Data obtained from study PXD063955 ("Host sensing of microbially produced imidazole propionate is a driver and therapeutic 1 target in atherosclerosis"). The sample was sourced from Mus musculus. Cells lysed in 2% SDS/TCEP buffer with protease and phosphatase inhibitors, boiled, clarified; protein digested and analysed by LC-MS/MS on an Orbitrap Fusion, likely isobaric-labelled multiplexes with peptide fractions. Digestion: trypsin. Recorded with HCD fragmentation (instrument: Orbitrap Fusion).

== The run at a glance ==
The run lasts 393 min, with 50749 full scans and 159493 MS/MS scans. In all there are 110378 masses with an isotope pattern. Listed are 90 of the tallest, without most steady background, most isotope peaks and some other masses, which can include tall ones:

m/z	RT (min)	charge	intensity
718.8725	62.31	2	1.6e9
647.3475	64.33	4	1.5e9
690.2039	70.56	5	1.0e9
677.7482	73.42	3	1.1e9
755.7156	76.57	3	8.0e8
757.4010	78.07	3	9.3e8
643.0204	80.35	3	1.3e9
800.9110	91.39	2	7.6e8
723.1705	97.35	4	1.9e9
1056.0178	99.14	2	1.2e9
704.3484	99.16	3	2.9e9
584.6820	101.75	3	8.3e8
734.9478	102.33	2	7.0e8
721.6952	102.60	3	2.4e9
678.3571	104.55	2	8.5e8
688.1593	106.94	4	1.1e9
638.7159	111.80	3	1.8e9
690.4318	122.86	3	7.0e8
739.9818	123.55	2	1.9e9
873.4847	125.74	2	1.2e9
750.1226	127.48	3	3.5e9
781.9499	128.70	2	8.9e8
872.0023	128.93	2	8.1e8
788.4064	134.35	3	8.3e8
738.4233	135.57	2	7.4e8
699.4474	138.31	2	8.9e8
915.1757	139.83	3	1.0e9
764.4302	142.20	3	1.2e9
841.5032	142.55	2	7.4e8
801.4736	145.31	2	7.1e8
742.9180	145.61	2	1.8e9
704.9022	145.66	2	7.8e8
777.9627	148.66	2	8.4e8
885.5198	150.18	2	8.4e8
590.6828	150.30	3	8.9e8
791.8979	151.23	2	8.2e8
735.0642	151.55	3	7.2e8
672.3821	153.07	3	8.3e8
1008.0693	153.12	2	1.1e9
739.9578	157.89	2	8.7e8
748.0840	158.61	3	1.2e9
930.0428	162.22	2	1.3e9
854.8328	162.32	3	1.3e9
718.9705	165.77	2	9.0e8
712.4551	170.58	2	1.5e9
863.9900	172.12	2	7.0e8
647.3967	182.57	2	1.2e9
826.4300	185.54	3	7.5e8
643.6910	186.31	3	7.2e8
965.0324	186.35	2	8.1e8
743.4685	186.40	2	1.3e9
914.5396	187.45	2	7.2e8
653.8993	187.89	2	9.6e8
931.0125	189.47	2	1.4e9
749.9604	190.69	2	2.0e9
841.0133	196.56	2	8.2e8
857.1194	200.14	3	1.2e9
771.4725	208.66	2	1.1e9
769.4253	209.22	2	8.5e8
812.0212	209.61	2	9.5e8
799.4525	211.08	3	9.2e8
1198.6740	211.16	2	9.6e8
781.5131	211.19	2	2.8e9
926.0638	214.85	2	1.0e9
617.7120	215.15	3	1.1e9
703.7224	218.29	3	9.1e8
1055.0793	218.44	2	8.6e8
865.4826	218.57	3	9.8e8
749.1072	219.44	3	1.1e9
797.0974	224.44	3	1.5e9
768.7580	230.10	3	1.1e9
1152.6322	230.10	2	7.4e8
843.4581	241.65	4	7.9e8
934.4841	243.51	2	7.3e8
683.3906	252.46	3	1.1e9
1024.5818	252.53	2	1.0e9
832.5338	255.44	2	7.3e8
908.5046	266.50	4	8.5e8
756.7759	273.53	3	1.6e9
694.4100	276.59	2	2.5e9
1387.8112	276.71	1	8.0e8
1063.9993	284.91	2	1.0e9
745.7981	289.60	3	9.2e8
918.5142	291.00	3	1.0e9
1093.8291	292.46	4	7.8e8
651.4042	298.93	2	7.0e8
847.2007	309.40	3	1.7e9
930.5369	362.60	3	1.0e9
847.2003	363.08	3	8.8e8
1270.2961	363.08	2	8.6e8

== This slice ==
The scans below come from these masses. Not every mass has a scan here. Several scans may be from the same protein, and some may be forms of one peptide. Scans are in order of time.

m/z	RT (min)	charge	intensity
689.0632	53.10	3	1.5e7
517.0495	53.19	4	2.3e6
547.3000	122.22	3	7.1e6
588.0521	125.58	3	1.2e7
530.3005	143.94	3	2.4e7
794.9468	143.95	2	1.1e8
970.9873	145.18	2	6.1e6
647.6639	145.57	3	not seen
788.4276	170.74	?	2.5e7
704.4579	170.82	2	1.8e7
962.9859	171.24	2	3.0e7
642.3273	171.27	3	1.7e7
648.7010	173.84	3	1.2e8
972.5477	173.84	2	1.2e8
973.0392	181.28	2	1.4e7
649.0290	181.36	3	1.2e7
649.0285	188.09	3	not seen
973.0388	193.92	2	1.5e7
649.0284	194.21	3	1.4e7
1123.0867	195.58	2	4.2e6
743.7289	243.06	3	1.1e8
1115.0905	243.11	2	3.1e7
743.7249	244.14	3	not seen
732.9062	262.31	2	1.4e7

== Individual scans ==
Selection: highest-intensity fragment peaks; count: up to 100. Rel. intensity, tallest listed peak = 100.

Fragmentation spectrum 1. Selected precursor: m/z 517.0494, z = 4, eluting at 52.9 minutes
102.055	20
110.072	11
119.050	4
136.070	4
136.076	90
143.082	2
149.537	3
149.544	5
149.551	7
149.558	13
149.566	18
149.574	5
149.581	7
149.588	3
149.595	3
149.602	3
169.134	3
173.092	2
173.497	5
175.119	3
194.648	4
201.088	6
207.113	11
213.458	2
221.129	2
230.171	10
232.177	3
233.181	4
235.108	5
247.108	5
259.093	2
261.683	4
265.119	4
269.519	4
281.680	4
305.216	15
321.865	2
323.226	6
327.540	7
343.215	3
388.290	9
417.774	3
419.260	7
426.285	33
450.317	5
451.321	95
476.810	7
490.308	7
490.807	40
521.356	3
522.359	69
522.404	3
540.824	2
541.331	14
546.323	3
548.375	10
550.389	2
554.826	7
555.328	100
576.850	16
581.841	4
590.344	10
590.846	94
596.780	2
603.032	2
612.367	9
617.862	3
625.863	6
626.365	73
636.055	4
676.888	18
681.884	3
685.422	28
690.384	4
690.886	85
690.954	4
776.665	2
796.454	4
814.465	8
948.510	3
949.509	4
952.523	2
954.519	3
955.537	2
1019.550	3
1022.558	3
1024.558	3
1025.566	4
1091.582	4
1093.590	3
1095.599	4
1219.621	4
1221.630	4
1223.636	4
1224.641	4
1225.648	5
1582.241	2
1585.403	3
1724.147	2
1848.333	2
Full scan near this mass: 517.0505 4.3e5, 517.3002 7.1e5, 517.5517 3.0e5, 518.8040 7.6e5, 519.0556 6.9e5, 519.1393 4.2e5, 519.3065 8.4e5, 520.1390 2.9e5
Peak annotations: y1 +K[TMTpro] 451.32, y2 +A 522.36, y2^2 261.68, y3 +Y 685.42, y3^2 343.22, y4 +E 814.47, b1 +[TMTpro]-N 419.26, b2^2 +K[TMTpro] 426.29, b3^2 +E 490.81, b4^2 +E 555.33, b5^2 +A 590.85, b6^2 +A 626.37, b7^2 +E 690.89, y4-H2O 796.45, b2-NH3^2 417.77, b4-H2O^2 546.32, b5-H2O^2 581.84, b7-H2O^2 681.88, int. AA 143.08, int. EA-CO 173.09, int. EA 201.09, int. YA-CO 207.11, int. YA 235.11, int. EE 259.09, immonium E 102.06, immonium Y 136.08, cleaved tag 305.22
Shortlist:
- [TMTpro]-NK[TMTpro]EEAAEYAK[TMTpro] 99%
Source protein: Small ribosomal subunit protein eS6 (Rps6, P62754)

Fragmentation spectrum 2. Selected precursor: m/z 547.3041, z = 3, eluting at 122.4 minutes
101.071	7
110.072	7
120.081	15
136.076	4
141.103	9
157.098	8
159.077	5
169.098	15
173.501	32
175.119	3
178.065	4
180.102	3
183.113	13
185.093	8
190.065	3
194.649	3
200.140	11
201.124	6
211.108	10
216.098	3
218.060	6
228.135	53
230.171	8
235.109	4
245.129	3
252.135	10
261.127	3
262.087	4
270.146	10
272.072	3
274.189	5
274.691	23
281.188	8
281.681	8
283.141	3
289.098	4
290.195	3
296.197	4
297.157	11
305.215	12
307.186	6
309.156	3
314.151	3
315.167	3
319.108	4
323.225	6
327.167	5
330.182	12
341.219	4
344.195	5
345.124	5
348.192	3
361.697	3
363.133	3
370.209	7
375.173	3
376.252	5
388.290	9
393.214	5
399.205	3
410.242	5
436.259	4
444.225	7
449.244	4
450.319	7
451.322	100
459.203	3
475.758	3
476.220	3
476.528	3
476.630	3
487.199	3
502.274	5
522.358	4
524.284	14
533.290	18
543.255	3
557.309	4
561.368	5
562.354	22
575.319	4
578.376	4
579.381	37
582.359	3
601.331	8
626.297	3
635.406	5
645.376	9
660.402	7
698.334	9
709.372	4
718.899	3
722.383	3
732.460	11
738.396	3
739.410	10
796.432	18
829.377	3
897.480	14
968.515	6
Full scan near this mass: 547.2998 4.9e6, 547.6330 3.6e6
Peak annotations: y1 +K[TMTpro] 451.32, y2 +Q 579.38, y2^2 290.20, y3 +C[Carbamidomethyl] 739.41, y3^2 370.21, y4 +G 796.43, y5 +T 897.48, y5^2 449.24, y6 +A 968.52, y7^2 +P 533.29, b2 +LN 228.14, b3 +I 341.22, b5 +SF 575.32, y2-H2O 561.37, y2-NH3 562.35, y2-NH3^2 281.68, y3-NH3 722.38, y3-NH3^2 361.70, y6-H2O^2 475.76, y7-H2O^2 524.28, b2-NH3 211.11, b4-H2O 410.24, b5-H2O 557.31, a2 200.14, int. PA-CO 141.10, int. TG 159.08, int. PA 169.10, int. IS-H2O 183.11, int. GC[Carbamidomethyl]-CO 190.07, int. IS 201.12, int. GC[Carbamidomethyl] 218.06, int. SF 235.11, int. FP 245.13, int. PAT-H2O 252.14, int. PAT 270.15, int. C[Carbamidomethyl]Q 289.10, int. NIS-H2O 297.16, int. NIS 315.17, int. TGC[Carbamidomethyl] 319.11, int. PATG 327.17, int. ISF-H2O 330.18, int. ISF 348.19, int. PATGC[Carbamidomethyl] 487.20, immonium Q 101.07, immonium F 120.08, cleaved tag 305.22
Shortlist:
- LNISFPATGC[Carbamidomethyl]QK[TMTpro] 90%
Source protein: Small ribosomal subunit protein eS6 (Rps6, P62754)

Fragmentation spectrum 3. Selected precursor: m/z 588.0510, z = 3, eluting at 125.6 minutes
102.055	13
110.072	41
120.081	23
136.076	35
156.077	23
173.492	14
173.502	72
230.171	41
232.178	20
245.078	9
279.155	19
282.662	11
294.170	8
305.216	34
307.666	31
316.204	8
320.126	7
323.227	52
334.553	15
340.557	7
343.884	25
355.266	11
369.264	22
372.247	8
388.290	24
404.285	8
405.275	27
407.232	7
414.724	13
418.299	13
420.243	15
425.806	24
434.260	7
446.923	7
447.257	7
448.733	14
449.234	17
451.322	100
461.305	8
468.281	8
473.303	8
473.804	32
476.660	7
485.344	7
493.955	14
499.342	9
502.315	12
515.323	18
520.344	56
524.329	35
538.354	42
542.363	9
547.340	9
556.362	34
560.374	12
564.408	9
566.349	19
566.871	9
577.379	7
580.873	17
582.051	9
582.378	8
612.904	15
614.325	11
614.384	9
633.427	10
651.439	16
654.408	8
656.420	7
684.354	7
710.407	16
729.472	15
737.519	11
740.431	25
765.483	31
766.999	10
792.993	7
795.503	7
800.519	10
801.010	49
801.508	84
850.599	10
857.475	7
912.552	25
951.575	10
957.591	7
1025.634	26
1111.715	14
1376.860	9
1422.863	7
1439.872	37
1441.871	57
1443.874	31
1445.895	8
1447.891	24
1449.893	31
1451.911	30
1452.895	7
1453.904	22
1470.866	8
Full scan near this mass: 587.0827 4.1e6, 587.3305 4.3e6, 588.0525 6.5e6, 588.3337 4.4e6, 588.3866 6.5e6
Peak annotations: y1 +K[TMTpro] 451.32, y2 +S 538.35, y3 +L 651.44, y4 +N 765.48, y5 +F 912.55, y6 +L 1025.63, b1 +[TMTpro]-K[TMTpro] 737.52, b1^2 369.26, b2 +L 850.60, b2^2 425.81, b3^2 +F 499.34, b4 +N 1111.72, b4^2 556.36, b5^2 +L 612.90, b6^2 +S 656.42, y2-H2O 520.34, y3-H2O 633.43, p-H2O^3 582.05, p-NH3^3 582.38, immonium F 120.08, cleaved tag 305.22
Shortlist:
- [TMTpro]-K[TMTpro]LFNLSK[TMTpro] 99%
Source protein: Small ribosomal subunit protein eS6 (Rps6, P62754)

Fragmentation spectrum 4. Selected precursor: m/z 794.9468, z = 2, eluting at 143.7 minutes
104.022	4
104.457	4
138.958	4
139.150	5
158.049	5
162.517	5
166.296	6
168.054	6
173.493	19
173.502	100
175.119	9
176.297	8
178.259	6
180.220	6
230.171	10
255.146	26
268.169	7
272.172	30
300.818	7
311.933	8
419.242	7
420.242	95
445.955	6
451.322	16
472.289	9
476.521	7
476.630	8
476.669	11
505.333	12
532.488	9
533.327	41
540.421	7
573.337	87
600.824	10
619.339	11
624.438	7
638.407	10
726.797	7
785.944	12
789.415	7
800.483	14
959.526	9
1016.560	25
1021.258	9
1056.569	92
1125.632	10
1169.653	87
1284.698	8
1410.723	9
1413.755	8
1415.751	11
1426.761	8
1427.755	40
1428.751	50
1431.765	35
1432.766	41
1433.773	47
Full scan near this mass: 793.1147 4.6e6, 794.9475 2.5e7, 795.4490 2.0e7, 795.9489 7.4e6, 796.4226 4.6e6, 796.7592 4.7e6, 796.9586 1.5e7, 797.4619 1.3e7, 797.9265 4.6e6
Peak annotations: y1 +R 175.12, y2 +P 272.17, y4 +TV 472.29, y5 +T 573.34, y7 +TD 789.42, y9 +GL 959.53, y10 +P 1056.57, y11 +I 1169.65, b1 +[TMTpro]-D 420.24, b2 +I 533.33, b5 +PGL 800.48, b7 +TD 1016.56, y2-NH3 255.15, a2 505.33, p-H2O^2 785.94
Shortlist:
- [TMTpro]-DIPGLTDTTVPR 99%
Source protein: Small ribosomal subunit protein eS6 (Rps6, P62754)

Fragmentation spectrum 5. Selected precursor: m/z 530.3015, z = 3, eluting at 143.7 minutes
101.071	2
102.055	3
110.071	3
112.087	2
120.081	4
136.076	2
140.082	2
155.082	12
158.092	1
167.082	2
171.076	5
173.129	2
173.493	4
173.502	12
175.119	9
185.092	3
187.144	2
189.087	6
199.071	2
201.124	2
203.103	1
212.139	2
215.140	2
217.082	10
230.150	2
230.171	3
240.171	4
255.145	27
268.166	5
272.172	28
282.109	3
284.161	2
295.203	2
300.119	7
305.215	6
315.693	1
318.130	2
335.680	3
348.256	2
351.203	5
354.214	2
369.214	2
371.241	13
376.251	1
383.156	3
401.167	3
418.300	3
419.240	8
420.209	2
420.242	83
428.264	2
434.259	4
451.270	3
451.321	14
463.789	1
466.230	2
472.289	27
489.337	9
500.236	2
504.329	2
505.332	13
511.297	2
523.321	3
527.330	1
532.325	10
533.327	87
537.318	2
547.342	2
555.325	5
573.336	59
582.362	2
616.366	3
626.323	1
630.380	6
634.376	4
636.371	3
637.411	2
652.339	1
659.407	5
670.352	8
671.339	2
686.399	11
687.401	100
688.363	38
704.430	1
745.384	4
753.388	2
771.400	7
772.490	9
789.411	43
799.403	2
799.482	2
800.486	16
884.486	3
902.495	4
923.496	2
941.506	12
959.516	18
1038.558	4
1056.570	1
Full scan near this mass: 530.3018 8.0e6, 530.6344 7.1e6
Same neutral mass as scan 4, in a different charge state and at about the same time. Recurring here: that scan's b5, y1, y2, y4, y5, y7, y9 and y10.
Peak annotations: y1 +R 175.12, y2 +P 272.17, y3 +V 371.24, y4 +T 472.29, y5 +T 573.34, y6 +D 688.36, y7 +T 789.41, y8 +L 902.50, y9 +G 959.52, y10 +P 1056.57, b1 +[TMTpro]-D 420.24, b2 +I 533.33, b3 +P 630.38, b4 +G 687.40, b5 +L 800.49, y1-NH3 158.09, y2-NH3 255.15, y3-NH3 354.21, y5-H2O 555.33, y6-H2O 670.35, y6-NH3 671.34, y6-H2O^2 335.68, y7-H2O 771.40, y8-H2O 884.49, y9-H2O 941.51, y10-H2O 1038.56, a2 505.33, a4 659.41, a5 772.49, int. PG 155.08, int. TV-CO 173.13, int. TT-H2O 185.09, int. LT-CO 187.14, int. TD-CO 189.09, int. TD-H2O 199.07, int. TV 201.12, int. TT 203.10, int. LT 215.14, int. TD 217.08, int. IPG 268.17, int. TDT-H2O 300.12, int. TDT 318.13, int. PGLT 369.21, immonium R-NH3 112.09, cleaved tag 305.22
Shortlist:
- [TMTpro]-DIPGLTDTTVPR 99%
Source protein: Small ribosomal subunit protein eS6 (Rps6, P62754)

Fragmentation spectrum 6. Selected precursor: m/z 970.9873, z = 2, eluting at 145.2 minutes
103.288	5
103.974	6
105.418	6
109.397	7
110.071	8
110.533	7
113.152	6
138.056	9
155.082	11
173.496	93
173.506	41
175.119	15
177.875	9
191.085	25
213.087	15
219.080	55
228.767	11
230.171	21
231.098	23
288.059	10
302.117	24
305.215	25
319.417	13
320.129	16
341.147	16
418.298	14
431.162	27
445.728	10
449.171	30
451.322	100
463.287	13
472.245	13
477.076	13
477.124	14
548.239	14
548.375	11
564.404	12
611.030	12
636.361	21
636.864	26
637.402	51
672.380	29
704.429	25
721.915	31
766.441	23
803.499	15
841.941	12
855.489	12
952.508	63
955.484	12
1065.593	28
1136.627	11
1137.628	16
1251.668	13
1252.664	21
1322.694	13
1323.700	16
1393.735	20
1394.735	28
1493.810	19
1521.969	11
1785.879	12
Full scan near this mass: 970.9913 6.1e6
Peak annotations: y1 +K[TMTpro] 451.32, y2 +W 637.40, y3 +E 766.44, y5 +GE 952.51, y6 +L 1065.59, y7 +A 1136.63, y8 +D 1251.67, y9 +A 1322.69, y10 +A 1393.74, b2 +M[Oxidation]A 219.08, b3 +T 320.13, b4 +E 449.17, b5 +V 548.24, b2-CH4SO 155.08, b3-H2O 302.12, b4-H2O 431.16, a2 191.09, cleaved tag 305.22, y7 iso1 1137.63, y9 iso1 1323.70, y10 iso1 1394.74
Shortlist:
- M[Oxidation]ATEVAADALGEEWK[TMTpro] 99%
Source protein: Small ribosomal subunit protein eS6 (Rps6, P62754)

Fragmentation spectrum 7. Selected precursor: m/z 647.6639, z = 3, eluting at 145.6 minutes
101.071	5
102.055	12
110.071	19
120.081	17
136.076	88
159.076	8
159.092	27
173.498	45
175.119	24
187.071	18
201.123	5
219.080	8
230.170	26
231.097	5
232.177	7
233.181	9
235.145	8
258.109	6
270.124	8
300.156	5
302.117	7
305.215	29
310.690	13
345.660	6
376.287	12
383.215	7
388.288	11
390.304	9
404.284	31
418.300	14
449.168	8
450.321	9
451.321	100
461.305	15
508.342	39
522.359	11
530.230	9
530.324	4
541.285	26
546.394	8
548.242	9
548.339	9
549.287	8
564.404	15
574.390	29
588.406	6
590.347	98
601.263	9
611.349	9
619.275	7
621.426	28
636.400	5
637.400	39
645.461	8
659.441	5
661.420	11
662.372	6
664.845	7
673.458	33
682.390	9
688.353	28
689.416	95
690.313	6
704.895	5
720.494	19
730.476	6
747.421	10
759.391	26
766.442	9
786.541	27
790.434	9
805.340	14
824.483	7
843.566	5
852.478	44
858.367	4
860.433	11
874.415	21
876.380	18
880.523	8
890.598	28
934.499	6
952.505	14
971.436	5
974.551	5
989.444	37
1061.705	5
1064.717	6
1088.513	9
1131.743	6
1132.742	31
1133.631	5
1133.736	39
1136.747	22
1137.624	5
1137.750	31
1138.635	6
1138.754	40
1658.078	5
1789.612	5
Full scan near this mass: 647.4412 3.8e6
Same neutral mass as scan 6, in a different charge state and at about the same time. Recurring here: scan 6's b2, b4, b5, y1, y2, y3 and y5.
Peak annotations: y1 +K[TMTpro] 451.32, y2 +W 637.40, y3 +E 766.44, y5 +GE 952.51, y12^3 541.29, b2 +M[Oxidation]A 219.08, b4 +TE 449.17, b5 +V 548.24, b6 +A 619.28, b7 +A 690.31, b8 +D 805.34, b9 +A 876.38, y2-NH3^2 310.69, y5-H2O 934.50, b3-H2O 302.12, b5-H2O 530.23, b6-H2O 601.26, b9-H2O 858.37, int. AAD 258.11, int. EVA 300.16, immonium E 102.06, immonium W 159.09, cleaved tag 305.22
Shortlist:
- M[Oxidation]ATEVAADALGEEWK[TMTpro] 90%
Source protein: Small ribosomal subunit protein eS6 (Rps6, P62754)

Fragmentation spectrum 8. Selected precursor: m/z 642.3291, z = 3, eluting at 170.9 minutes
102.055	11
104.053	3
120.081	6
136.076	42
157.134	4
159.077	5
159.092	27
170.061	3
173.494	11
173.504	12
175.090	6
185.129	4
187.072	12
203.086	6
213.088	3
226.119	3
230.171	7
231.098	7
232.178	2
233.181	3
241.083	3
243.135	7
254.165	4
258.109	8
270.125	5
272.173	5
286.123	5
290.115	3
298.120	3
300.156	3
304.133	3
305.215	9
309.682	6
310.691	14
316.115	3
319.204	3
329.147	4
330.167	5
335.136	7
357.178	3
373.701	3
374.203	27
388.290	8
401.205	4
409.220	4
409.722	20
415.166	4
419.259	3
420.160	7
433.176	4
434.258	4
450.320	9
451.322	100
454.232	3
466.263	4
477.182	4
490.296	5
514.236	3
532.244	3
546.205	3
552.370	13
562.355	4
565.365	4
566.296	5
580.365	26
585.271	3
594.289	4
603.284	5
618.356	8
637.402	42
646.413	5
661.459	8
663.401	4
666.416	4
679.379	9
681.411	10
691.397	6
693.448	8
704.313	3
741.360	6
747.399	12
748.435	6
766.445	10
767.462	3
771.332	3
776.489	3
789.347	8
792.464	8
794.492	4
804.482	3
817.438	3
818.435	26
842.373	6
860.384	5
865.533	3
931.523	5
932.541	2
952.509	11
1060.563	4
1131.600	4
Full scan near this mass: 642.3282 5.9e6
Relative to scan 6, the neutral mass is about 15.99 Da lighter. Recurring here: that scan's y1, y2, y3 and y5. Shifted by that mass: scan 6's b2 to 203.09, b3 to 304.13, b4 to 433.18, b5 to 532.24.
Peak annotations: y1 +K[TMTpro] 451.32, y2 +W 637.40, y2^2 319.20, y3 +E 766.45, y5 +GE 952.51, b2 +MA 203.09, b3 +T 304.13, b4 +E 433.18, b5 +V 532.24, b6 +A 603.28, b8 +AD 789.35, b9 +A 860.38, y2-NH3^2 310.69, y3-H2O 748.44, b3-H2O 286.12, b4-H2O 415.17, b5-H2O 514.24, b6-H2O 585.27, b8-H2O 771.33, b9-H2O 842.37, a2 175.09, int. AAD 258.11, int. EVA 300.16, int. GEE 316.12, int. AADA 329.15, int. TEV 330.17, int. VAAD 357.18, int. ATEV 401.21, immonium E 102.06, immonium M 104.05, immonium W 159.09, cleaved tag 305.22
Shortlist:
- MATEVAADALGEEWK[TMTpro] 99%
Source protein: Small ribosomal subunit protein eS6 (Rps6, P62754)

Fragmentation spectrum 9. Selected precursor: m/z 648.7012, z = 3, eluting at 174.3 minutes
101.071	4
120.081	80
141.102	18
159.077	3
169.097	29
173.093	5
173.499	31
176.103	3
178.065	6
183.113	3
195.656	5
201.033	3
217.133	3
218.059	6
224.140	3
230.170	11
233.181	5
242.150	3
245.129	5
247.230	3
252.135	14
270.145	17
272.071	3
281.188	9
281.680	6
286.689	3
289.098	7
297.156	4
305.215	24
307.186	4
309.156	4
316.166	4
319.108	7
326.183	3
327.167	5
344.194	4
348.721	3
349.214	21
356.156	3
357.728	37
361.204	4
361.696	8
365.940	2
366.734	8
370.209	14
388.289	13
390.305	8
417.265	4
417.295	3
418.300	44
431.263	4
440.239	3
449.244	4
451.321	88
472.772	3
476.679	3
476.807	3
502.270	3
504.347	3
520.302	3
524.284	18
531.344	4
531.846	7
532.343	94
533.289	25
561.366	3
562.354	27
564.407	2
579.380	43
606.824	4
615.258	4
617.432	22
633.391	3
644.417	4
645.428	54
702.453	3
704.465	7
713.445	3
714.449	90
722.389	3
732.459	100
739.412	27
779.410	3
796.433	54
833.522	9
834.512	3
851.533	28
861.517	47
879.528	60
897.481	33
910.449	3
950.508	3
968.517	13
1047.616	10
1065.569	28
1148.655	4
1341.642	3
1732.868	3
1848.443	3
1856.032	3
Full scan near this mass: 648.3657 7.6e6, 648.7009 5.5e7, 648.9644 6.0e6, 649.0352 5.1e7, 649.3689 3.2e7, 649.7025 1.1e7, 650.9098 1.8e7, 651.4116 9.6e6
Relative to scan 2, the neutral mass is about 304.19 Da heavier. Recurring here: that scan's y2, y3, y3^2, y4, y5, y5^2, y6 and y7^2. Shifted by that mass: scan 2's b5 to 879.53.
Peak annotations: y1 +K[TMTpro] 451.32, y2 +Q 579.38, y3 +C[Carbamidomethyl] 739.41, y3^2 370.21, y4 +G 796.43, y5 +T 897.48, y5^2 449.24, y6 +A 968.52, y7 +P 1065.57, y7^2 533.29, y8^2 +F 606.82, b1 +[TMTpro]-L 418.30, b2 +N 532.34, b3 +I 645.43, b4 +S 732.46, b5 +F 879.53, b7 +PA 1047.62, y2-H2O 561.37, y2-NH3 562.35, y2-NH3^2 281.68, y3-NH3 722.39, y3-NH3^2 361.70, y4-NH3 779.41, y5-H2O^2 440.24, y6-H2O 950.51, y7-H2O^2 524.28, b4-H2O 714.45, b5-H2O 861.52, a1 390.31, a2 504.35, a3 617.43, a4 704.47, a5 851.53, int. PA-CO 141.10, int. TG 159.08, int. PA 169.10, int. AT 173.09, int. FP-CO 217.13, int. GC[Carbamidomethyl] 218.06, int. FP 245.13, int. PAT-H2O 252.14, int. PAT 270.15, int. C[Carbamidomethyl]Q 289.10, int. FPA 316.17, int. TGC[Carbamidomethyl] 319.11, int. PATG 327.17, int. PATGC[Carbamidomethyl]Q 615.26, immonium Q 101.07, immonium F 120.08, cleaved tag 305.22
Shortlist:
- [TMTpro]-LNISFPATGC[Carbamidomethyl]QK[TMTpro] 99%
Source protein: Small ribosomal subunit protein eS6 (Rps6, P62754)

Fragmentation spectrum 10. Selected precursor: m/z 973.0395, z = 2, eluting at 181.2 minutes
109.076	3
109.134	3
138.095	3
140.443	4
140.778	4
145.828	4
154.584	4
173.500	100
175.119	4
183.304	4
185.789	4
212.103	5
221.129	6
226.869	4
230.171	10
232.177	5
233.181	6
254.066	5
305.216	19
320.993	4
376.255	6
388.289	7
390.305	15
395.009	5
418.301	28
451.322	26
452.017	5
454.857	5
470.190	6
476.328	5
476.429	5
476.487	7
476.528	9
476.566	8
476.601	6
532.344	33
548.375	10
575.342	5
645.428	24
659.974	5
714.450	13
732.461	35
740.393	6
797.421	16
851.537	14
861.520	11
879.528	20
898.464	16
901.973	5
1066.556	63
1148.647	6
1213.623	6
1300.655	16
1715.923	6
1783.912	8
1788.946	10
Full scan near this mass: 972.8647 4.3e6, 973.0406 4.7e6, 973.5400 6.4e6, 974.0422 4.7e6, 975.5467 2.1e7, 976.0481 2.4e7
Against scan 9, the neutral mass is about 0.98 Da heavier. Shared peaks include that scan's b1, b2, b3, b4, b5 and y1. Shifted by that mass: that scan's y3 to 740.39, y4 to 797.42, y5 to 898.46, y7 to 1066.56.
Peak annotations: y1 +K[TMTpro] 451.32, y3 +C[Carbamidomethyl]Q[Deamidated] 740.39, y4 +G 797.42, y5 +T 898.46, y7 +PA 1066.56, y8 +F 1213.62, y9 +S 1300.66, b1 +[TMTpro]-L 418.30, b2 +N 532.34, b3 +I 645.43, b4 +S 732.46, b5 +F 879.53, b4-H2O 714.45, b5-H2O 861.52, a1 390.31, a5 851.54, cleaved tag 305.22
Shortlist:
- [TMTpro]-LNISFPATGC[Carbamidomethyl]Q[Deamidated]K[TMTpro] 99%
Source protein: Small ribosomal subunit protein eS6 (Rps6, P62754)

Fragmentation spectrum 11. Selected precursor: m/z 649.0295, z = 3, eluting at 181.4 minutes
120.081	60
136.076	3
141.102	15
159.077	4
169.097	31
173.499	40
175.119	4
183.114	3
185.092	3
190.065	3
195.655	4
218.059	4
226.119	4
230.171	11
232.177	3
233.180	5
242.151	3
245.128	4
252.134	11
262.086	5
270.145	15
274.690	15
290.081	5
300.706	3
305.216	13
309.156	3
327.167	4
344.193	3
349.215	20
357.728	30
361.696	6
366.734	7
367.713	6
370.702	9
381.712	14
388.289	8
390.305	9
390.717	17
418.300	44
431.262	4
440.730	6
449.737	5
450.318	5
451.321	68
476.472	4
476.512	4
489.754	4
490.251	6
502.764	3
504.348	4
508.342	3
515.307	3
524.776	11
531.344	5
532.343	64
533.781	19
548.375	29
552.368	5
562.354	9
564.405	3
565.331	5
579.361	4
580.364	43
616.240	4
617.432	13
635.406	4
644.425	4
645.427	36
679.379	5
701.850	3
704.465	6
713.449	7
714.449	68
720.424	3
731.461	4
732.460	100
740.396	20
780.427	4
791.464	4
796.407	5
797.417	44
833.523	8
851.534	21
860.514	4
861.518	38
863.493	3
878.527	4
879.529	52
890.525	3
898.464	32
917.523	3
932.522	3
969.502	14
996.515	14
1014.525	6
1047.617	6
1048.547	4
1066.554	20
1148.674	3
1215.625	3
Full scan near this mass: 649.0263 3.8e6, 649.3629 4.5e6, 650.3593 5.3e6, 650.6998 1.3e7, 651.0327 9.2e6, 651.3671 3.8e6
Same neutral mass as scan 10, at another charge and at about the same time. Shared peaks include scan 10's b3, b4, b5, y1, y3, y4, y5 and y7.
Peak annotations: y1 +K[TMTpro] 451.32, y2 +Q[Deamidated] 580.36, y3 +C[Carbamidomethyl] 740.40, y3^2 370.70, y4 +G 797.42, y5 +T 898.46, y5^2 449.74, y6 +A 969.50, y7 +P 1066.55, y7^2 533.78, b1 +[TMTpro]-L 418.30, b2 +N 532.34, b3 +I 645.43, b4 +S 732.46, b5 +F 879.53, b7 +PA 1047.62, b8 +T 1148.67, y2-H2O 562.35, y5-H2O^2 440.73, y7-H2O 1048.55, y7-H2O^2 524.78, b4-H2O 714.45, b5-H2O 861.52, a1 390.31, a2 504.35, a3 617.43, a4 704.47, a5 851.53, int. PA-CO 141.10, int. TG 159.08, int. PA 169.10, int. GC[Carbamidomethyl]-CO 190.07, int. GC[Carbamidomethyl] 218.06, int. FP 245.13, int. PAT-H2O 252.13, int. C[Carbamidomethyl]Q[Deamidated]-CO 262.09, int. PAT 270.15, int. C[Carbamidomethyl]Q[Deamidated] 290.08, int. PATG 327.17, int. PATGC[Carbamidomethyl]Q[Deamidated] 616.24, immonium F 120.08, cleaved tag 305.22
Shortlist:
- [TMTpro]-LNISFPATGC[Carbamidomethyl]Q[Deamidated]K[TMTpro] 99%
Source protein: Small ribosomal subunit protein eS6 (Rps6, P62754)

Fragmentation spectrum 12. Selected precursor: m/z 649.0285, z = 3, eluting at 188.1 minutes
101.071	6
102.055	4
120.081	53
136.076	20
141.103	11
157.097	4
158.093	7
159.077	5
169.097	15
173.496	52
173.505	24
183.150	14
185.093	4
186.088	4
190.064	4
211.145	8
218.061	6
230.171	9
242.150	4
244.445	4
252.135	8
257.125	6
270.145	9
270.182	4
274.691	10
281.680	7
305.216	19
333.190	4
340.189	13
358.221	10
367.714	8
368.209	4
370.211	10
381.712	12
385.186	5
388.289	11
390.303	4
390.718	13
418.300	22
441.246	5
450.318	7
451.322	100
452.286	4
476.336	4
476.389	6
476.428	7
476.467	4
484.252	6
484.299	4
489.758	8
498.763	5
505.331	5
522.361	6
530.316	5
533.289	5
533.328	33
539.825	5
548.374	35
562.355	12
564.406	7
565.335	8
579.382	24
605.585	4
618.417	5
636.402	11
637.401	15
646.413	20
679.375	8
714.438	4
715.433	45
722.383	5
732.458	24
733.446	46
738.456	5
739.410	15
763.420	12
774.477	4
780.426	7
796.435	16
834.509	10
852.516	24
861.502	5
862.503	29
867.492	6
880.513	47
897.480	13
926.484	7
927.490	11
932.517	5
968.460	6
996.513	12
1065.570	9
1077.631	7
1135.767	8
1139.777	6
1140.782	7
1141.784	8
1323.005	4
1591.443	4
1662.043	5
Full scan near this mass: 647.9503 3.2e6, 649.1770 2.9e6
Compared with scan 9, this peptide measures about 0.98 Da heavier. Shared peaks include that scan's y1, y2, y3, y3^2, y4, y5, y7 and y7^2. Moved by the same mass: scan 9's b2 to 533.33, b3 to 646.41, b4 to 733.45, b5 to 880.51.
Peak annotations: y1 +K[TMTpro] 451.32, y2 +Q 579.38, y3 +C[Carbamidomethyl] 739.41, y3^2 370.21, y4 +G 796.44, y5 +T 897.48, y7 +PA 1065.57, y7^2 533.29, b1 +[TMTpro]-L 418.30, b2 +N[Deamidated] 533.33, b3 +I 646.41, b4 +S 733.45, b5 +F 880.51, y2-NH3 562.36, y2-NH3^2 281.68, y3-NH3 722.38, b4-H2O 715.43, b5-H2O 862.50, a1 390.30, a2 505.33, a3 618.42, a5 852.52, int. PA-CO 141.10, int. TG 159.08, int. PA 169.10, int. GC[Carbamidomethyl]-CO 190.06, int. GC[Carbamidomethyl] 218.06, int. PAT-H2O 252.14, int. PAT 270.15, immonium Q 101.07, immonium F 120.08, cleaved tag 305.22
Shortlist:
- [TMTpro]-LN[Deamidated]ISFPATGC[Carbamidomethyl]QK[TMTpro] 99%
Source protein: Small ribosomal subunit protein eS6 (Rps6, P62754)

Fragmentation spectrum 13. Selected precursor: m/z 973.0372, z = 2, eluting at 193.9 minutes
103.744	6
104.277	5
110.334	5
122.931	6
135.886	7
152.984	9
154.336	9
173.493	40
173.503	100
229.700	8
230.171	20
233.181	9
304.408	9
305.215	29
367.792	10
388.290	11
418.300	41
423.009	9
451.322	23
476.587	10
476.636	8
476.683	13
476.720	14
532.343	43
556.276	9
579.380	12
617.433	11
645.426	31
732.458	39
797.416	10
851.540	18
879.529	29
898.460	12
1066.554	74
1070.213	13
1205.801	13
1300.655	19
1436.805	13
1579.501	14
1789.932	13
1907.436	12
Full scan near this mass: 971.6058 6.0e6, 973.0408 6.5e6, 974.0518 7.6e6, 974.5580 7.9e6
Same precursor as scan 10, but 13 min later. Recurring here: that scan's b3, b4, b5, y1, y4, y5, y7 and y9.
Peak annotations: y1 +K[TMTpro] 451.32, y4 +GC[Carbamidomethyl]Q[Deamidated] 797.42, y5 +T 898.46, y7 +PA 1066.55, y9 +SF 1300.66, b1 +[TMTpro]-L 418.30, b2 +N 532.34, b3 +I 645.43, b4 +S 732.46, b5 +F 879.53, a3 617.43, cleaved tag 305.22
Shortlist:
- [TMTpro]-LNISFPATGC[Carbamidomethyl]Q[Deamidated]K[TMTpro] 60%
Source protein: Small ribosomal subunit protein eS6 (Rps6, P62754), if the peptide is right

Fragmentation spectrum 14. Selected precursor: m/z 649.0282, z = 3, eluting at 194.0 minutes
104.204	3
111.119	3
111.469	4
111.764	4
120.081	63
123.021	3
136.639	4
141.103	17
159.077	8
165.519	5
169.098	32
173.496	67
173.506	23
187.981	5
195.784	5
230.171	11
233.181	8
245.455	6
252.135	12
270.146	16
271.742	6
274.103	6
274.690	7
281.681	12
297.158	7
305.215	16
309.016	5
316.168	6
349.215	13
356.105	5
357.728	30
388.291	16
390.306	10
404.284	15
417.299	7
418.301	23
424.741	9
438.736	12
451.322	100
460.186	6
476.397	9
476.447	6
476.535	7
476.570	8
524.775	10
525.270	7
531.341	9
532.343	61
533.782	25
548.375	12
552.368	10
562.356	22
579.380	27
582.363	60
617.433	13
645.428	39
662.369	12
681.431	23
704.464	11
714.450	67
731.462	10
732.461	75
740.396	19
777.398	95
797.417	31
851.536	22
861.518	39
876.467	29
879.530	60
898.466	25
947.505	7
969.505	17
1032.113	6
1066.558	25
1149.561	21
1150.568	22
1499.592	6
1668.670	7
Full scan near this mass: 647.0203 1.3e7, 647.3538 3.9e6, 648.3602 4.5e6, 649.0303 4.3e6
Same neutral mass as scan 10, in a different charge state, but 13 min later. Recurring here: that scan's b3, b4, b5, y1, y3, y4, y5 and y7.
Peak annotations: y1 +K[TMTpro] 451.32, y3 +C[Carbamidomethyl]Q[Deamidated] 740.40, y4 +G 797.42, y5 +T 898.47, y6 +A 969.51, y7 +P 1066.56, y7^2 533.78, b1 +[TMTpro]-L 418.30, b2 +N 532.34, b3 +I 645.43, b4 +S 732.46, b5 +F 879.53, y2-H2O 562.36, y7-H2O^2 524.78, y7-NH3^2 525.27, b4-H2O 714.45, b5-H2O 861.52, a1 390.31, a3 617.43, a4 704.46, a5 851.54, int. PA-CO 141.10, int. TG 159.08, int. PA 169.10, int. PAT-H2O 252.14, int. PAT 270.15, int. FPA 316.17, immonium F 120.08, cleaved tag 305.22
Shortlist:
- [TMTpro]-LNISFPATGC[Carbamidomethyl]Q[Deamidated]K[TMTpro] 95%
Source protein: Small ribosomal subunit protein eS6 (Rps6, P62754)

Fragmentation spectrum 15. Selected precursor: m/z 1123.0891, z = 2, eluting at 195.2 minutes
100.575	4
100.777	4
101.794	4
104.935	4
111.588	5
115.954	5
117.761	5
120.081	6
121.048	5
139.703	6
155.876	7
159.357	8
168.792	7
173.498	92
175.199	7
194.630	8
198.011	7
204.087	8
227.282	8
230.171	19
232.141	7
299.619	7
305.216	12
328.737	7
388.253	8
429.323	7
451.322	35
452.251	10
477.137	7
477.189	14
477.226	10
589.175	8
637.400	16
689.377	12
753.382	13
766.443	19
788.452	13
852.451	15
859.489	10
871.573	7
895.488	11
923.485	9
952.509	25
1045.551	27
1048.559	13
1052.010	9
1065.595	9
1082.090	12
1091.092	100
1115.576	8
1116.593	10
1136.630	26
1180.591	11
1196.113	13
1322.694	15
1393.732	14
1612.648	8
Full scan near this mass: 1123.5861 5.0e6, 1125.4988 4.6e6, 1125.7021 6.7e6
Against scan 7, this peptide measures about 304.19 Da heavier. Shared peaks include that scan's y1, y2, y3 and y5. Shifted by that mass: that scan's b5 to 852.45, b6 to 923.49, b9 to 1180.59.
Peak annotations: y1 +K[TMTpro] 451.32, y2 +W 637.40, y3 +E 766.44, y4 +E 895.49, y5 +G 952.51, y6 +L 1065.60, y7 +A 1136.63, y9 +AD 1322.69, y10 +A 1393.73, b1 +[TMTpro]-M[Oxidation] 452.25, b4 +ATE 753.38, b5 +V 852.45, b6 +A 923.49, b9 +ADA 1180.59, y6-NH3 1048.56, b4-CH4SO 689.38, b5-CH4SO 788.45, b6-CH4SO 859.49, b8-CH4SO 1045.55, b9-CH4SO 1116.59, p-CH4SO^2 1091.09, cleaved tag 305.22
Shortlist:
- [TMTpro]-M[Oxidation]ATEVAADALGEEWK[TMTpro] 99%
Source protein: Small ribosomal subunit protein eS6 (Rps6, P62754)

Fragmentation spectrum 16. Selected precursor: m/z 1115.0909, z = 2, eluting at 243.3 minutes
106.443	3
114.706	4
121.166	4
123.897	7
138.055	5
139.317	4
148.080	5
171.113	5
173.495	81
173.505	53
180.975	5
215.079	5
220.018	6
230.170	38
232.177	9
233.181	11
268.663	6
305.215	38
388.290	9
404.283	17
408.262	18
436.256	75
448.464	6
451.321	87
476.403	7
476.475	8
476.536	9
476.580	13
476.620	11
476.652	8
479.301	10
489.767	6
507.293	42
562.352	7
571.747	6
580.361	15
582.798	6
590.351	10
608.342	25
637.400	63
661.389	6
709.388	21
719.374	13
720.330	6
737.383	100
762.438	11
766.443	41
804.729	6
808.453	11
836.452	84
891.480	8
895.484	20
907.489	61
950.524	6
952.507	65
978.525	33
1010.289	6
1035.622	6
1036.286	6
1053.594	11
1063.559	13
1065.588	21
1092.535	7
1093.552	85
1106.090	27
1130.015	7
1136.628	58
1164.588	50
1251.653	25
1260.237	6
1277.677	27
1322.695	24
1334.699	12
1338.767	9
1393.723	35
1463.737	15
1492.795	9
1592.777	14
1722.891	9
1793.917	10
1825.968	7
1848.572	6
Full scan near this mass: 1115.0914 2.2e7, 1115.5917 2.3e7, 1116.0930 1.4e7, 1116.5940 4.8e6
Compared with scan 8, this peptide measures about 304.20 Da heavier. The peaks in common include that scan's y1, y2, y3 and y5. Shifted by that mass: that scan's b2 to 507.29, b3 to 608.34, b4 to 737.38, b5 to 836.45, b6 to 907.49.
Peak annotations: y1 +K[TMTpro] 451.32, y2 +W 637.40, y3 +E 766.44, y4 +E 895.48, y5 +G 952.51, y6 +L 1065.59, y7 +A 1136.63, y8 +D 1251.65, y9 +A 1322.70, y10 +A 1393.72, y11 +V 1492.80, y13 +TE 1722.89, y14 +A 1793.92, b1 +[TMTpro]-M 436.26, b2 +A 507.29, b3 +T 608.34, b4 +E 737.38, b5 +V 836.45, b6 +A 907.49, b7 +A 978.53, b8 +D 1093.55, b9 +A 1164.59, b10 +L 1277.68, b11 +G 1334.70, b12 +E 1463.74, b13 +E 1592.78, b4-H2O 719.37, a1 408.26, a2 479.30, a4 709.39, a5 808.45, p-H2O^2 1106.09, int. VA 171.11, cleaved tag 305.22
Shortlist:
- [TMTpro]-MATEVAADALGEEWK[TMTpro] 99%
Source protein: Small ribosomal subunit protein eS6 (Rps6, P62754)

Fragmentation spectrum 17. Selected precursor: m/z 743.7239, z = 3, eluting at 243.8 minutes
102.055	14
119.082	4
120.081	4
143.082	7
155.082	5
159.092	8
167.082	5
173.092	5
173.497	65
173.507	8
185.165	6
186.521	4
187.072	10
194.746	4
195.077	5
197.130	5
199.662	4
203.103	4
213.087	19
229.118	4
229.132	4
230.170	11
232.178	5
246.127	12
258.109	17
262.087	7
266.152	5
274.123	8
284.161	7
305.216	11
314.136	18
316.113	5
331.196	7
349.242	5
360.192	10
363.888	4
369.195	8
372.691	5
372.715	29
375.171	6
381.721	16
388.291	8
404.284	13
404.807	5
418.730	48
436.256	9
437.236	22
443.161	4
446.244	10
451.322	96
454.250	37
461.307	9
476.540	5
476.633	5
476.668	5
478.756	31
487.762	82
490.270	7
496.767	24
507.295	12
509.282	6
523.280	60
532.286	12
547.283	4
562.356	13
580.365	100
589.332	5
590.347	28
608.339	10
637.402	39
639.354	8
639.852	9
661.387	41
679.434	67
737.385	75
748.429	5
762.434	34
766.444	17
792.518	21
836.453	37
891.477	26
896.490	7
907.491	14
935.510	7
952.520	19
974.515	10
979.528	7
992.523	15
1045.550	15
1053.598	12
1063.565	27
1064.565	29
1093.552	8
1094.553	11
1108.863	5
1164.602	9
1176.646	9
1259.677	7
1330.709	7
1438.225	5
Same neutral mass as scan 16, at another charge. Shared peaks include that scan's b5, b6, b8, b9, y1, y2, y3 and y5.
Peak annotations: y1 +K[TMTpro] 451.32, y2 +W 637.40, y3 +E 766.44, y5 +GE 952.52, b1 +[TMTpro]-M 436.26, b2 +A 507.30, b3 +T 608.34, b4 +E 737.39, b5 +V 836.45, b6 +A 907.49, b8 +AD 1093.55, b9 +A 1164.60, y3-H2O 748.43, b10-H2O 1259.68, int. AAD 258.11, int. GEE 316.11, immonium E 102.06, immonium W 159.09, cleaved tag 305.22
Shortlist:
- [TMTpro]-MATEVAADALGEEWK[TMTpro] 90%
Source protein: Small ribosomal subunit protein eS6 (Rps6, P62754)
Another precursor seems to contribute: [TMTpro]-VGEATETALTC[Carbamidomethyl]LVEK[TMTpro] [z=3] - b2 461.31, y2 580.37, b3 590.35, b4 661.39, y3 679.43, b5 762.43, y4 792.52, b6 891.48, b7 992.52, y6 1053.60, b8 1063.57, b9 1176.65

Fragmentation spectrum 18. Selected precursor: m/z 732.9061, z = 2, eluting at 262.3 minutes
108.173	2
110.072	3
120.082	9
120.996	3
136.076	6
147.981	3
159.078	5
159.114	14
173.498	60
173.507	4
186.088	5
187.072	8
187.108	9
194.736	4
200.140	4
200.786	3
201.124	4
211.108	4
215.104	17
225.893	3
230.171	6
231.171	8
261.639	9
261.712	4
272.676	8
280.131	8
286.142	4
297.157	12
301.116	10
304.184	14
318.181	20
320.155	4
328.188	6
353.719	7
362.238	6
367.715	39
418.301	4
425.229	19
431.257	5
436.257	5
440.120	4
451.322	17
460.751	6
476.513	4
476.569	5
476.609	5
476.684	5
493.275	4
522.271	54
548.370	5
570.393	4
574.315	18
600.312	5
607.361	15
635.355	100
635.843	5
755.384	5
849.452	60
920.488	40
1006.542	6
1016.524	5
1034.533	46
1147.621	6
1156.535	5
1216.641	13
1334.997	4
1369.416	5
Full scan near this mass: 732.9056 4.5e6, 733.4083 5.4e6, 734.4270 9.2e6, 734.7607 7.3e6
Peak annotations: y2 +VL 231.17, b1 +[TMTpro]-G 362.24, b2 +C[Carbamidomethyl] 522.27, b3 +I 635.36, b5 +VD 849.45, b6 +A 920.49, b7 +N 1034.53, b8 +L 1147.62, b7-H2O 1016.52, b9-H2O 1216.64, a3 607.36, a7 1006.54, int. DA-CO 159.08, int. SV-CO 159.11, int. AN 186.09, int. DA 187.07, int. SV 187.11, int. LS 201.12, int. VD 215.10, int. VDA 286.14, int. DAN 301.12, int. IVD 328.19
Shortlist:
- [TMTpro]-GC[Carbamidomethyl]IVDANLSVL 99%
Source protein: Small ribosomal subunit protein eS6 (Rps6, P62754)

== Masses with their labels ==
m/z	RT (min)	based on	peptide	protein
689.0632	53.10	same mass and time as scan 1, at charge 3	[TMTpro]-NK[TMTpro]EEAAEYAK[TMTpro]	Rps6
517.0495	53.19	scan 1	[TMTpro]-NK[TMTpro]EEAAEYAK[TMTpro]	Rps6
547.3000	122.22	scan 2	LNISFPATGC[Carbamidomethyl]QK[TMTpro]	Rps6
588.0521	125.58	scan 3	[TMTpro]-K[TMTpro]LFNLSK[TMTpro]	Rps6
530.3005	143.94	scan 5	[TMTpro]-DIPGLTDTTVPR	Rps6
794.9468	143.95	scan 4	[TMTpro]-DIPGLTDTTVPR	Rps6
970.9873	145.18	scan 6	M[Oxidation]ATEVAADALGEEWK[TMTpro]	Rps6
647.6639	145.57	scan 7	M[Oxidation]ATEVAADALGEEWK[TMTpro]	Rps6
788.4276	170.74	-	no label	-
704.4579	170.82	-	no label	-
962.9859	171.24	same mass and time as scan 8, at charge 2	MATEVAADALGEEWK[TMTpro]	Rps6
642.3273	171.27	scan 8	MATEVAADALGEEWK[TMTpro]	Rps6
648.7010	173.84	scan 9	[TMTpro]-LNISFPATGC[Carbamidomethyl]QK[TMTpro]	Rps6
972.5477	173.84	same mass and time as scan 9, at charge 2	[TMTpro]-LNISFPATGC[Carbamidomethyl]QK[TMTpro]	Rps6
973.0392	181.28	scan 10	[TMTpro]-LNISFPATGC[Carbamidomethyl]Q[Deamidated]K[TMTpro]	Rps6
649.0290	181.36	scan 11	[TMTpro]-LNISFPATGC[Carbamidomethyl]Q[Deamidated]K[TMTpro]	Rps6
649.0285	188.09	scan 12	[TMTpro]-LN[Deamidated]ISFPATGC[Carbamidomethyl]QK[TMTpro]	Rps6
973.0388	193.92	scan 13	[TMTpro]-LNISFPATGC[Carbamidomethyl]Q[Deamidated]K[TMTpro] (uncertain)	Rps6, if the peptide is right
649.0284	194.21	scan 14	[TMTpro]-LNISFPATGC[Carbamidomethyl]Q[Deamidated]K[TMTpro]	Rps6
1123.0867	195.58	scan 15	[TMTpro]-M[Oxidation]ATEVAADALGEEWK[TMTpro]	Rps6
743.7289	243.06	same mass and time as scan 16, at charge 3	[TMTpro]-MATEVAADALGEEWK[TMTpro]	Rps6
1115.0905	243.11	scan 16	[TMTpro]-MATEVAADALGEEWK[TMTpro]	Rps6
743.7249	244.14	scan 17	[TMTpro]-MATEVAADALGEEWK[TMTpro]	Rps6
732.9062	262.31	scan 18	[TMTpro]-GC[Carbamidomethyl]IVDANLSVL	Rps6

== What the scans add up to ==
- Scans 1, 2, 3, 4, 5, 6, 7, 8, 9, 10, 11, 12, 14, 15, 16, 17 and 18: 6 peptides of Small ribosomal subunit protein eS6 (Rps6, P62754). These scans cover residues 3-14, 32-46, 99-109, 120-131, 143-149 and 202-211 of its 249 residues. Scan 13 may belong here too.